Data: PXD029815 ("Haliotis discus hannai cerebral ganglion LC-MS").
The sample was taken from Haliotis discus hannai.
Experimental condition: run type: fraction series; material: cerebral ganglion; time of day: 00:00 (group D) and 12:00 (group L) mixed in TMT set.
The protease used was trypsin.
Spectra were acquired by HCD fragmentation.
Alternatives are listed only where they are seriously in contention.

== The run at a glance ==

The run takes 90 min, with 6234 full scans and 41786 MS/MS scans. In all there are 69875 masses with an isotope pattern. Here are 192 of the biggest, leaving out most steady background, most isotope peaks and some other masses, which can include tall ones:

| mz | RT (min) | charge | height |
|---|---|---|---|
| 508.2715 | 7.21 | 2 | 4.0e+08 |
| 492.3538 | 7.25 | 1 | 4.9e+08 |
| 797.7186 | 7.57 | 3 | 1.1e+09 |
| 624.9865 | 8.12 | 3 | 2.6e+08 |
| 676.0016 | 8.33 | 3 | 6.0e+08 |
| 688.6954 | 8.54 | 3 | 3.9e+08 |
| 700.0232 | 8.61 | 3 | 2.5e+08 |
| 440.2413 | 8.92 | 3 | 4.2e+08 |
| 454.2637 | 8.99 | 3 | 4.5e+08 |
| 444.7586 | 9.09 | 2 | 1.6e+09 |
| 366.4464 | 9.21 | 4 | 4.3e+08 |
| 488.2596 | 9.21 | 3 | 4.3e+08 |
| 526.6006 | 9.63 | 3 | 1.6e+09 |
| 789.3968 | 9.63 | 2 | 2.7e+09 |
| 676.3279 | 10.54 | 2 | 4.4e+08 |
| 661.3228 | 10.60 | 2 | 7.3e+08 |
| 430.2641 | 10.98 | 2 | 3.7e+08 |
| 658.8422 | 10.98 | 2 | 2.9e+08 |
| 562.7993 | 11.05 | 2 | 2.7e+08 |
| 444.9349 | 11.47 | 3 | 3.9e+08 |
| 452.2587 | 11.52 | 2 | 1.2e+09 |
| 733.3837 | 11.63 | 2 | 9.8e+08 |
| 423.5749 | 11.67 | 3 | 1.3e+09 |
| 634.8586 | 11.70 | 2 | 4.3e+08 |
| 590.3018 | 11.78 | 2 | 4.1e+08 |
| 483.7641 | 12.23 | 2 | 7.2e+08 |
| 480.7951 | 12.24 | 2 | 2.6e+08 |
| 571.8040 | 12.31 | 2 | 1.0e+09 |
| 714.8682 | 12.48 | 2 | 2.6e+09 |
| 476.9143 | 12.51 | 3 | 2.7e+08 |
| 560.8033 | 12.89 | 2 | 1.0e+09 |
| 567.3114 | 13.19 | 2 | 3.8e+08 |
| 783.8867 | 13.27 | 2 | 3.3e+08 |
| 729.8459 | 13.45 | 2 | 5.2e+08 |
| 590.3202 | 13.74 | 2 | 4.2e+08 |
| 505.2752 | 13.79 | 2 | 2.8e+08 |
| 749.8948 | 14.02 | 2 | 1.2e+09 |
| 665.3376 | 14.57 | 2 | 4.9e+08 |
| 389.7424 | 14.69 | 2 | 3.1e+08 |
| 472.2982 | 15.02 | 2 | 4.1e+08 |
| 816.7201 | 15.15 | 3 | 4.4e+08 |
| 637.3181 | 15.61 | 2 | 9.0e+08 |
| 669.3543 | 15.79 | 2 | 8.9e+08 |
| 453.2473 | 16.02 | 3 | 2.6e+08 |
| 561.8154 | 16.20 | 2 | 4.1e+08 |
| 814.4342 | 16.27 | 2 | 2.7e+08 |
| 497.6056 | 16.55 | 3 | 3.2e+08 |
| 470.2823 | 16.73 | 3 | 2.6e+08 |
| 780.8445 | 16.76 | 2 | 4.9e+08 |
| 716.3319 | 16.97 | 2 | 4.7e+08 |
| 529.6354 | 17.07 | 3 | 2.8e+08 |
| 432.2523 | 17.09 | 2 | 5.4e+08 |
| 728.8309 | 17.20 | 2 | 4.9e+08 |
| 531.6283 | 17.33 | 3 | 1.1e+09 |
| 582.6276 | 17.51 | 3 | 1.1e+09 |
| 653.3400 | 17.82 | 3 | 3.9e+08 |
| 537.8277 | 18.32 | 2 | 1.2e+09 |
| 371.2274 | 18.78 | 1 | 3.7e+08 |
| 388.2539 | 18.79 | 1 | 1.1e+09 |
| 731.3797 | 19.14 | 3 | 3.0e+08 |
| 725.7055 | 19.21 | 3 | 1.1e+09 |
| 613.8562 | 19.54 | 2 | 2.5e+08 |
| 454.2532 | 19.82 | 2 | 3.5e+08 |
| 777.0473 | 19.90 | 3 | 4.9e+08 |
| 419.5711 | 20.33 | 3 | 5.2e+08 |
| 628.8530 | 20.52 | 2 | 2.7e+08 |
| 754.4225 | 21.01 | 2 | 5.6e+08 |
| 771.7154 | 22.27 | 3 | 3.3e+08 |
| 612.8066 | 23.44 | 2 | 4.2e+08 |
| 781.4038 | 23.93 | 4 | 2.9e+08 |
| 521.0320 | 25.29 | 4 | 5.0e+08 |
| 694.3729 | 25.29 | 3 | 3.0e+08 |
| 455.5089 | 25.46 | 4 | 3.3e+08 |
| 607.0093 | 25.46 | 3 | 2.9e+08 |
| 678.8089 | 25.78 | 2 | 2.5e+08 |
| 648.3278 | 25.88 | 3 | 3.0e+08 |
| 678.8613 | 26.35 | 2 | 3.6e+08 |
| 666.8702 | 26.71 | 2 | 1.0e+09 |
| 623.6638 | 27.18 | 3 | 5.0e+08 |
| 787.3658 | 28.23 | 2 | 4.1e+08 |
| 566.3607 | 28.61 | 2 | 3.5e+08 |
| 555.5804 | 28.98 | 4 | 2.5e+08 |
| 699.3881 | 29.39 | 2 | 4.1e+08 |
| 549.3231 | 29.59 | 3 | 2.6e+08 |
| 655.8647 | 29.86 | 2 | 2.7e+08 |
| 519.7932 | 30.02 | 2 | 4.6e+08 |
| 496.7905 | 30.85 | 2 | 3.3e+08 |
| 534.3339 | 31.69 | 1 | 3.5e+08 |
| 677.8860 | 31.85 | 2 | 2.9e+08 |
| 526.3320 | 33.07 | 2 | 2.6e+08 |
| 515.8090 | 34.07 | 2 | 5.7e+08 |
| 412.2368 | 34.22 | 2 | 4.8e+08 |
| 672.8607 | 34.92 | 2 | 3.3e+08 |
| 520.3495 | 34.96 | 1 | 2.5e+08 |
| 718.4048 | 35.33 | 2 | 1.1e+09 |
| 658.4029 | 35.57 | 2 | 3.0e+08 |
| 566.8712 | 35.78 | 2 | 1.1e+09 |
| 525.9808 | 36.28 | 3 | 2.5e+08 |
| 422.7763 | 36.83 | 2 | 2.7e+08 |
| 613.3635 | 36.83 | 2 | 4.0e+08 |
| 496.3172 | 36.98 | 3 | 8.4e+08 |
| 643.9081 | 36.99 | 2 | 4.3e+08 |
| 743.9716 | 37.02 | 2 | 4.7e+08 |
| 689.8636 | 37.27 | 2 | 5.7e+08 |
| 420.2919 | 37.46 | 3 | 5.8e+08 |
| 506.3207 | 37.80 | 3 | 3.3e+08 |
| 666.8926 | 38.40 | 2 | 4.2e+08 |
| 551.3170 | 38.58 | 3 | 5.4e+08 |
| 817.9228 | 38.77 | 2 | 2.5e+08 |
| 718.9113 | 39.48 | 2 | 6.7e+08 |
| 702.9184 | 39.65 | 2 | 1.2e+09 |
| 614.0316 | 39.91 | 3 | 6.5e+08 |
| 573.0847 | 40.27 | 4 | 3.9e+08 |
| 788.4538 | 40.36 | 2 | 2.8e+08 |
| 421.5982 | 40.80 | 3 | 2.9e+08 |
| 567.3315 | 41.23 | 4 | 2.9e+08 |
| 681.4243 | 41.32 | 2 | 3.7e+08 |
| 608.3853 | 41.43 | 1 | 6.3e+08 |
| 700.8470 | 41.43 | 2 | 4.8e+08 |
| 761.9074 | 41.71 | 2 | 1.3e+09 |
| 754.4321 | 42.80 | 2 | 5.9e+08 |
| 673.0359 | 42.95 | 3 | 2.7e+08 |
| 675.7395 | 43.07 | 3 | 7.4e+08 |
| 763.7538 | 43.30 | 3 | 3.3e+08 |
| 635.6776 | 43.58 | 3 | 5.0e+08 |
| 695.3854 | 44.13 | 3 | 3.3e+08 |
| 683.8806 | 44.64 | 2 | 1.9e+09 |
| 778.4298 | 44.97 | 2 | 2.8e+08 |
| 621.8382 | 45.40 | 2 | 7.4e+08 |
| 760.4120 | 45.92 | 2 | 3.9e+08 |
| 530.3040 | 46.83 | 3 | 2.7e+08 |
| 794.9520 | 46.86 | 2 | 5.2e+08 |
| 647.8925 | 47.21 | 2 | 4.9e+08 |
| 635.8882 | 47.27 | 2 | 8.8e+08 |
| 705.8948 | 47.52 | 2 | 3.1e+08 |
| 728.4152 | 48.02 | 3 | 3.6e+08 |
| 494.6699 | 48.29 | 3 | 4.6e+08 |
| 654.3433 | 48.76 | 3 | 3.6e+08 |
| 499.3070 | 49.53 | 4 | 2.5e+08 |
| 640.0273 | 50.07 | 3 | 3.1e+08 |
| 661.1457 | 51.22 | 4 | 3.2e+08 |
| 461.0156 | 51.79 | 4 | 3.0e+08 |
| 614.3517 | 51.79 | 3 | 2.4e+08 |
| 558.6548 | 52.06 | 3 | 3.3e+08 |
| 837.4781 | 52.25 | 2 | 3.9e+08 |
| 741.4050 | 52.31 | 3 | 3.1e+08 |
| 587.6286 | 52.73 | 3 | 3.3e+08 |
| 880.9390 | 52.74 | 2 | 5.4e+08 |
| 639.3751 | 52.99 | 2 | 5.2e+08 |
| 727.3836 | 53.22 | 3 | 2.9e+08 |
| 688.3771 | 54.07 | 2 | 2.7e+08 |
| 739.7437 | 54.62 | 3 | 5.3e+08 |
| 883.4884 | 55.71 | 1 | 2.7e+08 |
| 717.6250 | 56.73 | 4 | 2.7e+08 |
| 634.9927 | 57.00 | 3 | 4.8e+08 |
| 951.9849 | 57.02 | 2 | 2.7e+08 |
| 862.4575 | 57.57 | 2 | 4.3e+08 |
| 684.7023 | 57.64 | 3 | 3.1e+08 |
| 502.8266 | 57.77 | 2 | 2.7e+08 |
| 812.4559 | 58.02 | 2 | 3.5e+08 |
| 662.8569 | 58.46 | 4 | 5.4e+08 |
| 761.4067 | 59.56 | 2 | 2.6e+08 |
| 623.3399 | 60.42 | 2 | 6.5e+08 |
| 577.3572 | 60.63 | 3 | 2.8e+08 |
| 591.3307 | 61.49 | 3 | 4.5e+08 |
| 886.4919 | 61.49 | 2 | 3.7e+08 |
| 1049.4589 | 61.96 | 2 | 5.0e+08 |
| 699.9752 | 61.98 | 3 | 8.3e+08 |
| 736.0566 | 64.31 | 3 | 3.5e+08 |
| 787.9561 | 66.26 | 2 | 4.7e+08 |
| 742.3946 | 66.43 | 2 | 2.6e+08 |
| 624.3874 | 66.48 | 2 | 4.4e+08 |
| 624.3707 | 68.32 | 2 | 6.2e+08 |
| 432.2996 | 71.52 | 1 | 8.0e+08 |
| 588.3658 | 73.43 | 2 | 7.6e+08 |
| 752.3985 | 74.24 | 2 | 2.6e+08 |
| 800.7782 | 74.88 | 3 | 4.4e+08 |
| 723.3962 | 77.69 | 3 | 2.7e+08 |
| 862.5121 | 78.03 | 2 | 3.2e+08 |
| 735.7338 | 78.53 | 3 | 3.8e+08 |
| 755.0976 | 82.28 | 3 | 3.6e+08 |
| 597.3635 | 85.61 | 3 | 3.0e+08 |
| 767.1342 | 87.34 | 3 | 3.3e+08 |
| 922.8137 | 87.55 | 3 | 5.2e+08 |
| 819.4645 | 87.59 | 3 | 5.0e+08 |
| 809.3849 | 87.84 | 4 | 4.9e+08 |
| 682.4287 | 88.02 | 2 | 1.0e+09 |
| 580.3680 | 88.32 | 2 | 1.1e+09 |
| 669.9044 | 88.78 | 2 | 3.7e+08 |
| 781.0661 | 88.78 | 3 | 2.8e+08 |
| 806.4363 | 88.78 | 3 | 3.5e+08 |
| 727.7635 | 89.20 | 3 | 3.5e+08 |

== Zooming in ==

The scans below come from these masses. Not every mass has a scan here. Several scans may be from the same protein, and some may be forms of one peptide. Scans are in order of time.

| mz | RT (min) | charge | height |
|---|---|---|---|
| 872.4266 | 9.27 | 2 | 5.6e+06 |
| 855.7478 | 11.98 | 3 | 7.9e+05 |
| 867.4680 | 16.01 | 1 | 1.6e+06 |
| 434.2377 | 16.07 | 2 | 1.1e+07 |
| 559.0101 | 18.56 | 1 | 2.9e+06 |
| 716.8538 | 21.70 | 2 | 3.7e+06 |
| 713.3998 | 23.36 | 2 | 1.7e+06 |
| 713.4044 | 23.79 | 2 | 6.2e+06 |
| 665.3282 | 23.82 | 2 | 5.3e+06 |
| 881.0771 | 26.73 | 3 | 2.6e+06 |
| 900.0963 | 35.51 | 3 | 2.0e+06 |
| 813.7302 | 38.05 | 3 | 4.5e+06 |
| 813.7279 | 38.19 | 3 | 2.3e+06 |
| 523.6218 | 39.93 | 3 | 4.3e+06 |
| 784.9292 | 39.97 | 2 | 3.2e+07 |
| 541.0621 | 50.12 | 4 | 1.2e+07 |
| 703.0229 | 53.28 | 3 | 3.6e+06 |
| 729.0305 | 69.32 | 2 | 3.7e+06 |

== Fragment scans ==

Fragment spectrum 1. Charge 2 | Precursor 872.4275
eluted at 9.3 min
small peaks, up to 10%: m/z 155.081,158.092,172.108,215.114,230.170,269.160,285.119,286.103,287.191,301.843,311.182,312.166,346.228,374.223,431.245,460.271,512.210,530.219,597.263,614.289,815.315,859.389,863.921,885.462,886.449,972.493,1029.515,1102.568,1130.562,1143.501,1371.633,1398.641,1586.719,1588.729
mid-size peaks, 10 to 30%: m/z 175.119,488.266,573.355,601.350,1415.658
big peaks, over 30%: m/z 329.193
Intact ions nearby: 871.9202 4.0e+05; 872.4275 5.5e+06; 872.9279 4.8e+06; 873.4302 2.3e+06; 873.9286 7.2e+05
Ion assignments:
- 175.119: y1
- 329.193: y3
- 614.289: y6
- 859.389: y9
- 1143.501: y12
- 287.191: b1
- 374.223: b2
- 431.245: b3
- 488.266: b4
- 601.350: b5
- 885.462: b8
- 972.493: b9
- 1029.515: b10
- 1130.562: b11
- 1415.658: b14
- 158.092: y1-NH3
- 215.114: y2-NH3
- 311.182: y3-H2O
- 312.166: y3-NH3
- 597.263: y6-NH3
- 1398.641: b14-NH3
- 346.228: a2
- 460.271: a4
- 573.355: a5
- 1102.568: a11
- 155.081: internal-PG
- 285.119: internal-P[Oxidation]GN
- 286.103: internal-P[Oxidation]GD
- 530.219: internal-P[Oxidation]GNSGT
- 230.170: intact tag
Candidate: [TMT6plex]-GSGGIP[Oxidation]GNSGTP[Oxidation]GDPGR 0.70; or none of these 0.30
Source protein: Type I collagen (A0A3G1ZIU1, Haliotis discus), if the peptide is right

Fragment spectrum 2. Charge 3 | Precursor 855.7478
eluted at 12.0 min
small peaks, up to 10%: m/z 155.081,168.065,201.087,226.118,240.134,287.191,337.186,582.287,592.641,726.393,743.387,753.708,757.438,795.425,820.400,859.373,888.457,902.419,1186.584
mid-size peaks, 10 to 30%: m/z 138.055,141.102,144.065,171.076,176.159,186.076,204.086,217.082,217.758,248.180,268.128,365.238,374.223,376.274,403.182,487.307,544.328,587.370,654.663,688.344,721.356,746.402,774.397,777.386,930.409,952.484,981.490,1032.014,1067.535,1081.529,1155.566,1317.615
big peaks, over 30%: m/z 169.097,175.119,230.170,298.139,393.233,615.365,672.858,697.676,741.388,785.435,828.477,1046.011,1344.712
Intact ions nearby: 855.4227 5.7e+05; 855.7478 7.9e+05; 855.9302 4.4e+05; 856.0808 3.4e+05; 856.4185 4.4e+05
Ion assignments:
- 175.119: y1
- 155.081: b2
- 226.118: b3
Candidate: GPAGASGPPGLNGPVGAPGNSGPPGPSGER 0.40; or none of these 0.60
Source protein: Type I collagen (A0A3G1ZIU1, Haliotis discus), if the peptide is right

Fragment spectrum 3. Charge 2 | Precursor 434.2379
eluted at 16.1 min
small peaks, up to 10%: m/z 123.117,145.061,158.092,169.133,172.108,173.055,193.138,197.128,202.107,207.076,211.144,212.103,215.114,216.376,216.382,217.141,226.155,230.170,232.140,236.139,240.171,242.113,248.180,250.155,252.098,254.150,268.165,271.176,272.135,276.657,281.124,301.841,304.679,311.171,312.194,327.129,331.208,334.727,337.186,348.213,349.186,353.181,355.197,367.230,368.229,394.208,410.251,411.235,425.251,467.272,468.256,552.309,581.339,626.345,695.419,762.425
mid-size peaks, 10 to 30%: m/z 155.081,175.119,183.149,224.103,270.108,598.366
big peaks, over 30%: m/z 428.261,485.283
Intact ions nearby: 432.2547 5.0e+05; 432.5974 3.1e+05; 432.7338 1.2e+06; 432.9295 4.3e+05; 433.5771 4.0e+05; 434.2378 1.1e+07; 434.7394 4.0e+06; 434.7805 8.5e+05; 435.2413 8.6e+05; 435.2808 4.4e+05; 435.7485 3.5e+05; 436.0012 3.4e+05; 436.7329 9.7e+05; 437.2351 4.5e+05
Ion assignments:
- 175.119: y1
- 232.140: y2
- 331.208: y3
- 428.261: y4
- 485.283: y5
- 598.366: y6
- 695.419: y7
- 348.213: y7(2+)
- 173.055: b2
- 270.108: b3
- 158.092: y1-NH3
- 215.114: y2-NH3
- 410.251: y4-H2O
- 411.235: y4-NH3
- 468.256: y5-NH3
- 581.339: y6-NH3
- 252.098: b3-H2O
- 145.061: a2
- 242.113: a3
- 155.081: internal-GP
- 169.133: internal-PV-CO
- 183.149: internal-PL-CO
- 197.128: internal-PV
- 211.144: internal-PL
- 254.150: internal-GPV
- 268.165: internal-GPL
- 311.171: internal-GPVG
- 367.230: internal-LGPV
Candidate: DGPLGPVGR 0.99
Source protein: Type I collagen (A0A3G1ZIU1, Haliotis discus)

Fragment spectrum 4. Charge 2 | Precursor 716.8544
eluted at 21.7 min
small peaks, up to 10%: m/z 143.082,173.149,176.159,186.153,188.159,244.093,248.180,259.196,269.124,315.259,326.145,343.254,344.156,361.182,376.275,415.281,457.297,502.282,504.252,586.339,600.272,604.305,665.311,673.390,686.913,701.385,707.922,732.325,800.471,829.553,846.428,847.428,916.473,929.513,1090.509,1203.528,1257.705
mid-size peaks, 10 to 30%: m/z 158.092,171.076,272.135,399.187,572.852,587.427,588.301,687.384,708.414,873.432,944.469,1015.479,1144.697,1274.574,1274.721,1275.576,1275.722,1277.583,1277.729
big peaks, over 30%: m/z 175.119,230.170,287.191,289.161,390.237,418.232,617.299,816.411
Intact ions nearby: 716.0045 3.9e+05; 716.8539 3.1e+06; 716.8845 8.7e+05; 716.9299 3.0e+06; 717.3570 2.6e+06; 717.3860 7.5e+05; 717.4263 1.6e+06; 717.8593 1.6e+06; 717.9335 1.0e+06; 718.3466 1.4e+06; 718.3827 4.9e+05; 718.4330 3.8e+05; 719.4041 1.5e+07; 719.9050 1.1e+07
Ion assignments:
- 175.119: y1
- 361.182: y3
- 617.299: y6
- 732.325: y7
- 1015.479: y10
- 287.191: b1
- 418.232: b2
- 588.301: b4
- 701.385: b5
- 816.411: b6
- 873.432: b7
- 944.469: b8
- 158.092: y1-NH3
- 344.156: y3-NH3
- 600.272: y6-NH3
- 259.196: a1
- 390.237: a2
- 673.390: a5
- 916.473: a8
- 143.082: internal-P[Oxidation]G-CO
- 171.076: internal-P[Oxidation]G
- 244.093: internal-DGA
- 399.187: internal-P[Oxidation]GLD
- 230.170: intact tag
Candidate: [TMT6plex]-GMP[Oxidation]GLDGAQGER 0.99
Source protein: Type I collagen (A0A3G1ZIU1, Haliotis discus)

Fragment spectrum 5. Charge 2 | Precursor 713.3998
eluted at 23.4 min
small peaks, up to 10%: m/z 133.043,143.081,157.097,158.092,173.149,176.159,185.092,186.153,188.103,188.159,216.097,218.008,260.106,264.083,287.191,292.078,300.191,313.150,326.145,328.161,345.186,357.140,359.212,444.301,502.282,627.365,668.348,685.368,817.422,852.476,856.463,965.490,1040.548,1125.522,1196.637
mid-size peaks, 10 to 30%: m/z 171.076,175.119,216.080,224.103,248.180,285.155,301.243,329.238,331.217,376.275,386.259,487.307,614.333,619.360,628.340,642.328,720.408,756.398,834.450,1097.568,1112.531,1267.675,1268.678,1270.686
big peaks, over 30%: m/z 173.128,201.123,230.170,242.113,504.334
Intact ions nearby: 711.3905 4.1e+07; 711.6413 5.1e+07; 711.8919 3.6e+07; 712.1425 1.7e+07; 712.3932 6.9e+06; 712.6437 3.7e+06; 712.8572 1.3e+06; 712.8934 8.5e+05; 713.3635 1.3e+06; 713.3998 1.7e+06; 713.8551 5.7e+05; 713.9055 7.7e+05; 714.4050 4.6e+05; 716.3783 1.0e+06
Ion assignments:
- 175.119: y1
- 856.463: y9
- 1040.548: y11
- 1097.568: y12
- 329.238: b1
- 386.259: b2
- 627.365: b5
- 852.476: b8
- 158.092: y1-NH3
- 685.368: y7-NH3
- 301.243: a1
- 230.170: intact tag
Candidate: [TMT6plex]-VGPSGPAGLTGQR 0.90
Source protein: Type I collagen (A0A3G1ZIU1, Haliotis discus)

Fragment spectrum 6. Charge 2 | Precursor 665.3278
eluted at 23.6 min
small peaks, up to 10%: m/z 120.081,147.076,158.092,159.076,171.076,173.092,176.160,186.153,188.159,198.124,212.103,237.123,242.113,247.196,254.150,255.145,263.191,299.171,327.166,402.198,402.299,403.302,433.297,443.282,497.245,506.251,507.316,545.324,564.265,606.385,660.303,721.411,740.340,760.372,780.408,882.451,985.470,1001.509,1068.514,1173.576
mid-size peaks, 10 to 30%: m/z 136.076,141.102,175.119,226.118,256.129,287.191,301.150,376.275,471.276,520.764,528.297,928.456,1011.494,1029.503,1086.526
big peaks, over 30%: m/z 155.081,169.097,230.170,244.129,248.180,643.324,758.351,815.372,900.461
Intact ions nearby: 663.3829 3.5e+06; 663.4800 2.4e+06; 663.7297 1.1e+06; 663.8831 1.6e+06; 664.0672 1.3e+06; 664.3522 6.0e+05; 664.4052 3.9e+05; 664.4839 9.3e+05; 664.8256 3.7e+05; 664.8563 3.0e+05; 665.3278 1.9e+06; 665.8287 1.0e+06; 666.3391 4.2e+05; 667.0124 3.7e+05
Ion assignments:
- 147.076: y2
- 244.129: y3
- 301.150: y4
- 402.198: y5
- 287.191: b1
- 471.276: b3
- 528.297: b4
- 643.324: b5
- 758.351: b6
- 815.372: b7
- 928.456: b8
- 1029.503: b9
- 1086.526: b10
- 226.118: y3-H2O
- 740.340: b6-H2O
- 1011.494: b9-H2O
- 1068.514: b10-H2O
- 443.282: a3
- 900.461: a8
- 1001.509: a9
- 141.102: internal-PA-CO
- 155.081: internal-GP
- 159.076: internal-TG
- 169.097: internal-PA
- 242.113: internal-PSG
- 256.129: internal-TGP
- 327.166: internal-TGPA
- 230.170: intact tag
Candidate: [TMT6plex]-GPSGDDGLTGPAG 0.99
Source protein: Type I collagen (A0A3G1ZIU1, Haliotis discus)

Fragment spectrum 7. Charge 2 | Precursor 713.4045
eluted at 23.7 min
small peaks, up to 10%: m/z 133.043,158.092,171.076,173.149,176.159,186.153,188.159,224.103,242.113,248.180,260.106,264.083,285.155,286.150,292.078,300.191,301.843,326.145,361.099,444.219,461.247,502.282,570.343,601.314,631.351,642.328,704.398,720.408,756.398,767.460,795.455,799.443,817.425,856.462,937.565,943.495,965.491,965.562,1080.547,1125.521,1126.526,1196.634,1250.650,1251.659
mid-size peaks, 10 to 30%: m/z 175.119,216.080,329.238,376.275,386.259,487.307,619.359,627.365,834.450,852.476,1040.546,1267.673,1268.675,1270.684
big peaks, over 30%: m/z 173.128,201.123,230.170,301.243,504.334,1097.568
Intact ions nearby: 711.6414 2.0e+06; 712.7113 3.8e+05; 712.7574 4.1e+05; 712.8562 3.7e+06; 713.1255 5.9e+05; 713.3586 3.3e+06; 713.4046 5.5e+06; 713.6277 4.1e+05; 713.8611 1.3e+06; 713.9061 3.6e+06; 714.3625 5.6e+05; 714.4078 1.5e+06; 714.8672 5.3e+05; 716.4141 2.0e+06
The same precursor as scan 5 and at about the same time. Shared peaks include that scan's b1, b2, b5, b8, y1, y9, y11 and y12.
Ion assignments:
- 175.119: y1
- 461.247: y4
- 631.351: y6
- 799.443: y8
- 856.462: y9
- 943.495: y10
- 1040.546: y11
- 1097.568: y12
- 329.238: b1
- 386.259: b2
- 570.343: b4
- 627.365: b5
- 795.455: b7
- 852.476: b8
- 965.562: b9
- 158.092: y1-NH3
- 286.150: y2-NH3
- 444.219: y4-NH3
- 1080.547: y12-NH3
- 301.243: a1
- 767.460: a7
- 937.565: a9
- 704.398: prec-H2O(2+)
- 224.103: internal-GPS-H2O
- 242.113: internal-GPS
- 230.170: intact tag
Candidate: [TMT6plex]-VGPSGPAGLTGQR 0.99
Source protein: Type I collagen (A0A3G1ZIU1, Haliotis discus)

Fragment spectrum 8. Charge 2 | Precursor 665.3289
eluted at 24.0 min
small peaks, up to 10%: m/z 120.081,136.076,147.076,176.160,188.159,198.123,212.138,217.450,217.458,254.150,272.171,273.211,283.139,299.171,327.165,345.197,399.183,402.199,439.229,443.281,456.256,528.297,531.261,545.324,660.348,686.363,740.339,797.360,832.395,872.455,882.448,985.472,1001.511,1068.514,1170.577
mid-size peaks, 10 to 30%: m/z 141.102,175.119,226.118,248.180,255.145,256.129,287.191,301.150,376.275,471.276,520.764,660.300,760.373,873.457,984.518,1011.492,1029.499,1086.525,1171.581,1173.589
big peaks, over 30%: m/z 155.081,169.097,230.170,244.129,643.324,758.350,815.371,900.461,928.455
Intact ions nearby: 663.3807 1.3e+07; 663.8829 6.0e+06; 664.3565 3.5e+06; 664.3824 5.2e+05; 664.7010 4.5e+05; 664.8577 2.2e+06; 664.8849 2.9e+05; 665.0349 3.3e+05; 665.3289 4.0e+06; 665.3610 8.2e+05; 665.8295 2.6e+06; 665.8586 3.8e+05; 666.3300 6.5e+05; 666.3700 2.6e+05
Same precursor as scan 6 and at about the same time. Shared peaks include scan 6's b7, b8, b9, b10, y2, y3, y4 and y5.
Ion assignments:
- 147.076: y2
- 244.129: y3
- 301.150: y4
- 402.199: y5
- 287.191: b1
- 471.276: b3
- 528.297: b4
- 643.324: b5
- 758.350: b6
- 815.371: b7
- 928.455: b8
- 1029.499: b9
- 1086.525: b10
- 226.118: y3-H2O
- 283.139: y4-H2O
- 740.339: b6-H2O
- 797.360: b7-H2O
- 1011.492: b9-H2O
- 1068.514: b10-H2O
- 443.281: a3
- 900.461: a8
- 1001.511: a9
- 141.102: internal-PA-CO
- 155.081: internal-GP
- 169.097: internal-PA
- 256.129: internal-TGP
- 327.165: internal-TGPA
- 230.170: intact tag
Candidate: [TMT6plex]-GPSGDDGLTGPAG 0.99
Source protein: Type I collagen (A0A3G1ZIU1, Haliotis discus)

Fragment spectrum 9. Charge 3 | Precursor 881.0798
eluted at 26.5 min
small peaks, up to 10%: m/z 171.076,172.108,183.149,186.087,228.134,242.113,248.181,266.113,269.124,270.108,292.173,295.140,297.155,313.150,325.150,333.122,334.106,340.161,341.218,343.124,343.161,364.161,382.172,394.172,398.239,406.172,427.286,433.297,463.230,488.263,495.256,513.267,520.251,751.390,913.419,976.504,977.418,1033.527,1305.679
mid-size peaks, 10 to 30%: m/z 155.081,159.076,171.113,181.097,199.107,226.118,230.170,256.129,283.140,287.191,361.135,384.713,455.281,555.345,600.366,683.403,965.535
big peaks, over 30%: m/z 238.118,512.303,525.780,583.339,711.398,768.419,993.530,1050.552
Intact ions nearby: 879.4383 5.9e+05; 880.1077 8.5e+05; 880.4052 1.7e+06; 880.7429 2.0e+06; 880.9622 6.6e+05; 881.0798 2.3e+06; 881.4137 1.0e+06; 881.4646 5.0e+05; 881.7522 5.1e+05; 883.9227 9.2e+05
Ion assignments:
- 287.191: b1
- 455.281: b3
- 512.303: b4
- 583.339: b5
- 711.398: b6
- 768.419: b7
- 993.530: b9
- 1050.552: b10
- 1305.679: b13
- 361.135: y4-H2O
- 751.390: b7-NH3
- 976.504: b9-NH3
- 1033.527: b10-NH3
- 427.286: a3
- 555.345: a5
- 683.403: a6
- 965.535: a9
- 155.081: internal-GP
- 159.076: internal-TG
- 171.113: internal-GL
- 181.097: internal-PT-H2O
- 186.087: internal-QG
- 199.107: internal-PT
- 226.118: internal-PQ
- 238.118: internal-GPT-H2O
- 242.113: internal-SGP
- 256.129: internal-GPT
- 283.140: internal-QGP
- 297.155: internal-PAGA
- 313.150: internal-GPTG
- 340.161: internal-GPQG
- 343.161: internal-SGPT
- 513.267: internal-PTGLSG
- 230.170: intact tag
Candidate: [TMT6plex]-GPAGAQGPQGPTGLSGPTGEMGQTGSD 0.90
Source protein: Type I collagen (A0A3G1ZIU1, Haliotis discus)

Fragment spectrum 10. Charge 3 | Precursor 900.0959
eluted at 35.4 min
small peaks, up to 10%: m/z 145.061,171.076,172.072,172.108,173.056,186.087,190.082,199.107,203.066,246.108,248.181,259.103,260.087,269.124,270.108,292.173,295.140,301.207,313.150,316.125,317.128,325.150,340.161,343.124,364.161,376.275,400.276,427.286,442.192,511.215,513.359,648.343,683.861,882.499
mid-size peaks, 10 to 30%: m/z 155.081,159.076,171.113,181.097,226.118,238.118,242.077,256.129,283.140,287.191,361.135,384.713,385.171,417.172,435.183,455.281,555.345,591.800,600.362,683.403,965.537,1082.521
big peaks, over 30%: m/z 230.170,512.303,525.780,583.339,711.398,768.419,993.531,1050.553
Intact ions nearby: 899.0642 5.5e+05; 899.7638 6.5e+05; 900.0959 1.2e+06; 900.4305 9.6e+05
Against scan 9, the neutral mass is about 57.05 Da heavier. The peaks in common include scan 9's b1, b3, b4, b5, b6, b7, b9 and b10.
Ion assignments:
- 287.191: b1
- 455.281: b3
- 512.303: b4
- 583.339: b5
- 711.398: b6
- 768.419: b7
- 993.531: b9
- 1050.553: b10
- 173.056: y2-H2O
- 260.087: y3-H2O
- 427.286: a3
- 555.345: a5
- 683.403: a6
- 965.537: a9
- 145.061: internal-SG
- 155.081: internal-GP
- 159.076: internal-TG
- 171.113: internal-GL
- 181.097: internal-PT-H2O
- 186.087: internal-QG
- 199.107: internal-PT
- 203.066: internal-SD
- 226.118: internal-PQ
- 238.118: internal-GPT-H2O
- 246.108: internal-TGS
- 256.129: internal-GPT
- 283.140: internal-QGP
- 313.150: internal-GPTG
- 317.128: internal-MGQ
- 340.161: internal-GPQG
- 361.135: internal-TGSD
- 385.171: internal-PTGE
- 230.170: intact tag
Candidate: [TMT6plex]-GPAGAQGPQGPTGLSGPTGEMGQTGSDG 0.90
Source protein: Type I collagen (A0A3G1ZIU1, Haliotis discus)

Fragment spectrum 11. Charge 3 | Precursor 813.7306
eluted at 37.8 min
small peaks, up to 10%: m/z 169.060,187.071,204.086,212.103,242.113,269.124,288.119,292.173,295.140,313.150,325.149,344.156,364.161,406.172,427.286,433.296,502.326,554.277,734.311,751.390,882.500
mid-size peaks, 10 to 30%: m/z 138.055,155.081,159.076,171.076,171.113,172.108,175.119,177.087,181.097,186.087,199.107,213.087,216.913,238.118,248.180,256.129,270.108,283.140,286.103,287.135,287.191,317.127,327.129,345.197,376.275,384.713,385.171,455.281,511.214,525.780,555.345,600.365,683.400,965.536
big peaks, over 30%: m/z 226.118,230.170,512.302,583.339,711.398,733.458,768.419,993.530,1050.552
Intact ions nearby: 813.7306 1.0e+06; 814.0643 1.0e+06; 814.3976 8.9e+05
Against scan 9, the neutral mass is about 202.05 Da lighter. Shared peaks include scan 9's b1, b3, b4, b5, b6, b7, b9 and b10.
Ion assignments:
- 177.087: y2
- 287.191: b1
- 455.281: b3
- 512.302: b4
- 583.339: b5
- 711.398: b6
- 768.419: b7
- 993.530: b9
- 1050.552: b10
- 159.076: y2-H2O
- 287.135: y3-H2O
- 288.119: y3-NH3
- 344.156: y4-H2O
- 751.390: b7-NH3
- 427.286: a3
- 555.345: a5
- 683.400: a6
- 965.536: a9
- 226.118: internal-PAG
- 238.118: internal-GPT-H2O
- 242.113: internal-SGP
- 256.129: internal-GPT
- 283.140: internal-QGP
- 313.150: internal-GPTG
- 317.127: internal-MGQ
- 385.171: internal-PTGE
- 230.170: intact tag
Candidate: [TMT6plex]-GPAGAQGPQGPTGLSGPTGEMGQTG 0.90
Source protein: Type I collagen (A0A3G1ZIU1, Haliotis discus)

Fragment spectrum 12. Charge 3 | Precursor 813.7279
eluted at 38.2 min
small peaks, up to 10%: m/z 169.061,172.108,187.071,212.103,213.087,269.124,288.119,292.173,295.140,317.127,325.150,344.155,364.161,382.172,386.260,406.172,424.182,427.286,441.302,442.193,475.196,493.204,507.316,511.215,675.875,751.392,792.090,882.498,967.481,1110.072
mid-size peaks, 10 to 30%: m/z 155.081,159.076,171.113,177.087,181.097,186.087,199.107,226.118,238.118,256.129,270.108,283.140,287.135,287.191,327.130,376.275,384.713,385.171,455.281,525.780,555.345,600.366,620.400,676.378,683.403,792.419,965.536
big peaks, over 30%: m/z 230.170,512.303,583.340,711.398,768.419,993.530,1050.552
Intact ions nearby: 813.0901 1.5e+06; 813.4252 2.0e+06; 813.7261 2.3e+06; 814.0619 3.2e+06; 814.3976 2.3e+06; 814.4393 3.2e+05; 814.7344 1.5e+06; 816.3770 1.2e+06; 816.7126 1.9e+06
Same precursor as scan 11 and at about the same time. Recurring here: that scan's b3, b4, b5, b6, b7, b9, b10 and y2.
Ion assignments:
- 177.087: y2
- 493.204: y5
- 287.191: b1
- 455.281: b3
- 512.303: b4
- 583.340: b5
- 711.398: b6
- 768.419: b7
- 993.530: b9
- 1050.552: b10
- 159.076: y2-H2O
- 287.135: y3-H2O
- 288.119: y3-NH3
- 344.155: y4-H2O
- 475.196: y5-H2O
- 751.392: b7-NH3
- 427.286: a3
- 555.345: a5
- 683.403: a6
- 965.536: a9
- 155.081: internal-GP
- 169.061: internal-GE-H2O
- 171.113: internal-GL
- 181.097: internal-PT-H2O
- 186.087: internal-QG
- 187.071: internal-GE
- 199.107: internal-PT
- 226.118: internal-PQ
- 238.118: internal-GPT-H2O
- 256.129: internal-GPT
- 283.140: internal-QGP
- 317.127: internal-MGQ
- 385.171: internal-PTGE
- 230.170: intact tag
Candidate: [TMT6plex]-GPAGAQGPQGPTGLSGPTGEMGQTG 0.90
Source protein: Type I collagen (A0A3G1ZIU1, Haliotis discus)

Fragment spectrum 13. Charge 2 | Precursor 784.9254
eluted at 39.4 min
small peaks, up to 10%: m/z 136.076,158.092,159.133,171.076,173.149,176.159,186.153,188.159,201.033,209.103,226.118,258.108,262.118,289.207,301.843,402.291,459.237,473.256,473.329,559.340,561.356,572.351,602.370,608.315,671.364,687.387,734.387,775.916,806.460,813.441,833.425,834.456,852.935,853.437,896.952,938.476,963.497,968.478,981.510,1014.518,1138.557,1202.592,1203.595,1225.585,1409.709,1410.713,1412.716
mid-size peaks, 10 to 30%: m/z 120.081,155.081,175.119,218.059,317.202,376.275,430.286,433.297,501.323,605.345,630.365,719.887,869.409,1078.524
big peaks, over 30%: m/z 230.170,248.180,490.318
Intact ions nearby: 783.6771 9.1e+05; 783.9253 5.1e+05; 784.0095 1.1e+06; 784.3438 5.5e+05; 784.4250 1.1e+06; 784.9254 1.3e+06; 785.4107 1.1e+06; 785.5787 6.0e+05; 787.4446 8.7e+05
Ion assignments:
- 376.275: y1
- 433.297: y2
- 490.318: y3
- 605.345: y4
- 734.387: y5
- 938.476: y7
- 1138.557: y9
- 317.202: b1
- 430.286: b2
- 501.323: b3
- 630.365: b4
- 687.387: b5
- 834.456: b6
- 963.497: b7
- 1078.524: b8
- 289.207: a1
- 402.291: a2
- 473.329: a3
- 602.370: a4
- 806.460: a6
- 258.108: internal-AEG
- 120.081: F immonium
- 230.170: intact tag
Candidate: [TMT6plex]-SLAEGFEDGGK[TMT6plex] at M+1 0.99
Source protein: Peptidyl-prolyl cis-trans isomerase (PPIB, A0A0H4Q136, Haliotis discus)

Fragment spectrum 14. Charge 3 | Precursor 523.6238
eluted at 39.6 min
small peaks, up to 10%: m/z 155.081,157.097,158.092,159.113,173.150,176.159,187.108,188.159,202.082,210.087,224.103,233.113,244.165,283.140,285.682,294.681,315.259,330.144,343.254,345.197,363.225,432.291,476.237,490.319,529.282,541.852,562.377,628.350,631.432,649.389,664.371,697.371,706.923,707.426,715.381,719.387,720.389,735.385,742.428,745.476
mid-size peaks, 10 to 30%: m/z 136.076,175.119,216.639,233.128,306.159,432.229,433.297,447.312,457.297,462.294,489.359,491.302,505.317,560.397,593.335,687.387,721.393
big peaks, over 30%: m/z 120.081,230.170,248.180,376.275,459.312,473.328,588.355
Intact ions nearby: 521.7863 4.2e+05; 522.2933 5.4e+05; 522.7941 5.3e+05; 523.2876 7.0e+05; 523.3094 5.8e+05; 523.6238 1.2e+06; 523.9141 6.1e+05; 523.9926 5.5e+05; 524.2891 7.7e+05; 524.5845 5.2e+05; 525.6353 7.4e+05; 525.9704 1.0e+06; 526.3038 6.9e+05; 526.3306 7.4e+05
Ion assignments: no ion series assigned
Candidate: not identified

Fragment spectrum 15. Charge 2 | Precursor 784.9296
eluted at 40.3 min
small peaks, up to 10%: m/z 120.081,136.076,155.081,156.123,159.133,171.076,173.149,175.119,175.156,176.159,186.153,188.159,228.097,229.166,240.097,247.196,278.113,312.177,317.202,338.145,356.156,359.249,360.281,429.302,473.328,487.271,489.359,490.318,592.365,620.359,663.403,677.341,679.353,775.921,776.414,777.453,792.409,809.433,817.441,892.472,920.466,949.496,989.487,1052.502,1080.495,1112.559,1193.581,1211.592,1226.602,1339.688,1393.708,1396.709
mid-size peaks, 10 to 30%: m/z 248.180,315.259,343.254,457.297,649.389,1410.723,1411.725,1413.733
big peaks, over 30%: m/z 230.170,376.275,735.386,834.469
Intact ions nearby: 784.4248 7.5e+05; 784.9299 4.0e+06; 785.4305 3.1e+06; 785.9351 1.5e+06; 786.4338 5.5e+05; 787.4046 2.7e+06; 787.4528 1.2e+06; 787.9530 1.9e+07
Ion assignments: no ion series assigned
Candidate: no reliable match

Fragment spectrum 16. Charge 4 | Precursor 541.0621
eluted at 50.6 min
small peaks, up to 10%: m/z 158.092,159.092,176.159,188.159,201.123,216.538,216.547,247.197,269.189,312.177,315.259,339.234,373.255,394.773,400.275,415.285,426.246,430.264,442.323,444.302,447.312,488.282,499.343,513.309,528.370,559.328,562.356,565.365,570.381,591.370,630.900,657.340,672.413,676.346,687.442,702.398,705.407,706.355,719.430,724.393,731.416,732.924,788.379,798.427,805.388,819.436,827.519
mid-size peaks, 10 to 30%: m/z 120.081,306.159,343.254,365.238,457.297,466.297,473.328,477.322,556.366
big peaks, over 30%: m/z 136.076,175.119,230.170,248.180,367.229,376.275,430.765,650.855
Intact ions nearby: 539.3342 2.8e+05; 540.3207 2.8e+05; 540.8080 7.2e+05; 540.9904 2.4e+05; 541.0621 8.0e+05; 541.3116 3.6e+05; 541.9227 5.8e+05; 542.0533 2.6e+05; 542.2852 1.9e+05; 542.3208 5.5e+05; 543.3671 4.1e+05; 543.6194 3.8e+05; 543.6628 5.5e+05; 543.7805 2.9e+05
Ion assignments:
- 175.119: y1
- 373.255: y3
- 488.282: y4
- 676.346: y6
- 805.388: y7
- 724.393: y11(2+)
- 367.229: b1
- 466.297: b2
- 565.365: b3
- 158.092: y1-NH3
- 339.234: a1
- 120.081: F immonium
- 230.170: intact tag
Candidate: [TMT6plex]-HVVFGK[TMT6plex]VEEGMDVVR at M+2 0.90
Source protein: Peptidyl-prolyl cis-trans isomerase (PPIB, A0A0H4Q136, Haliotis discus)

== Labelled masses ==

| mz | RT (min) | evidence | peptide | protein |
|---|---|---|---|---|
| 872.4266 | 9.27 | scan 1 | [TMT6plex]-GSGGIP[Oxidation]GNSGTP[Oxidation]GDPGR (uncertain) | Type I collagen (A0A3G1ZIU1), if the peptide is right |
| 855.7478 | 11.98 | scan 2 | GPAGASGPPGLNGPVGAPGNSGPPGPSGER (only a guess) | Type I collagen (A0A3G1ZIU1), if the peptide is right |
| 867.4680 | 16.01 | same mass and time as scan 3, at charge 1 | DGPLGPVGR | Type I collagen (A0A3G1ZIU1) |
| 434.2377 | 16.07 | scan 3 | DGPLGPVGR | Type I collagen (A0A3G1ZIU1) |
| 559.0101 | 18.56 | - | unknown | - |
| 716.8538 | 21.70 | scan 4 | [TMT6plex]-GMP[Oxidation]GLDGAQGER | Type I collagen (A0A3G1ZIU1) |
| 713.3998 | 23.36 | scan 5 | [TMT6plex]-VGPSGPAGLTGQR | Type I collagen (A0A3G1ZIU1) |
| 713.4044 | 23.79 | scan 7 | [TMT6plex]-VGPSGPAGLTGQR | Type I collagen (A0A3G1ZIU1) |
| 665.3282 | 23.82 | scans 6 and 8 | [TMT6plex]-GPSGDDGLTGPAG | Type I collagen (A0A3G1ZIU1) |
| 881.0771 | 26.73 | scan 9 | [TMT6plex]-GPAGAQGPQGPTGLSGPTGEMGQTGSD | Type I collagen (A0A3G1ZIU1) |
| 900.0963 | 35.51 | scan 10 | [TMT6plex]-GPAGAQGPQGPTGLSGPTGEMGQTGSDG | Type I collagen (A0A3G1ZIU1) |
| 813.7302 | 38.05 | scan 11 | [TMT6plex]-GPAGAQGPQGPTGLSGPTGEMGQTG | Type I collagen (A0A3G1ZIU1) |
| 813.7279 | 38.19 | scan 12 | [TMT6plex]-GPAGAQGPQGPTGLSGPTGEMGQTG | Type I collagen (A0A3G1ZIU1) |
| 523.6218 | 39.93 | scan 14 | unknown | - |
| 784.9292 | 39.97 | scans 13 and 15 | [TMT6plex]-SLAEGFEDGGK[TMT6plex] at M+1 | PPIB |
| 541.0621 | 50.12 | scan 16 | [TMT6plex]-HVVFGK[TMT6plex]VEEGMDVVR at M+2 | PPIB |
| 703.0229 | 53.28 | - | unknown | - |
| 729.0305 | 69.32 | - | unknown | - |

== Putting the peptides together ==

- Scans 3, 4, 5, 6, 7, 8, 9, 10, 11 and 12: 7 peptides of Type I collagen (A0A3G1ZIU1, Haliotis discus). These scans cover residues 739-766, 862-873, 957-965, 1008-1020 and 1105-1117 of its 1378 residues. Scans 1 and 2 may belong here too.
- Scans 13 and 16: 2 peptides of Peptidyl-prolyl cis-trans isomerase (PPIB, A0A0H4Q136, Haliotis discus). These scans cover residues 63-73 and 155-169 of its 189 residues.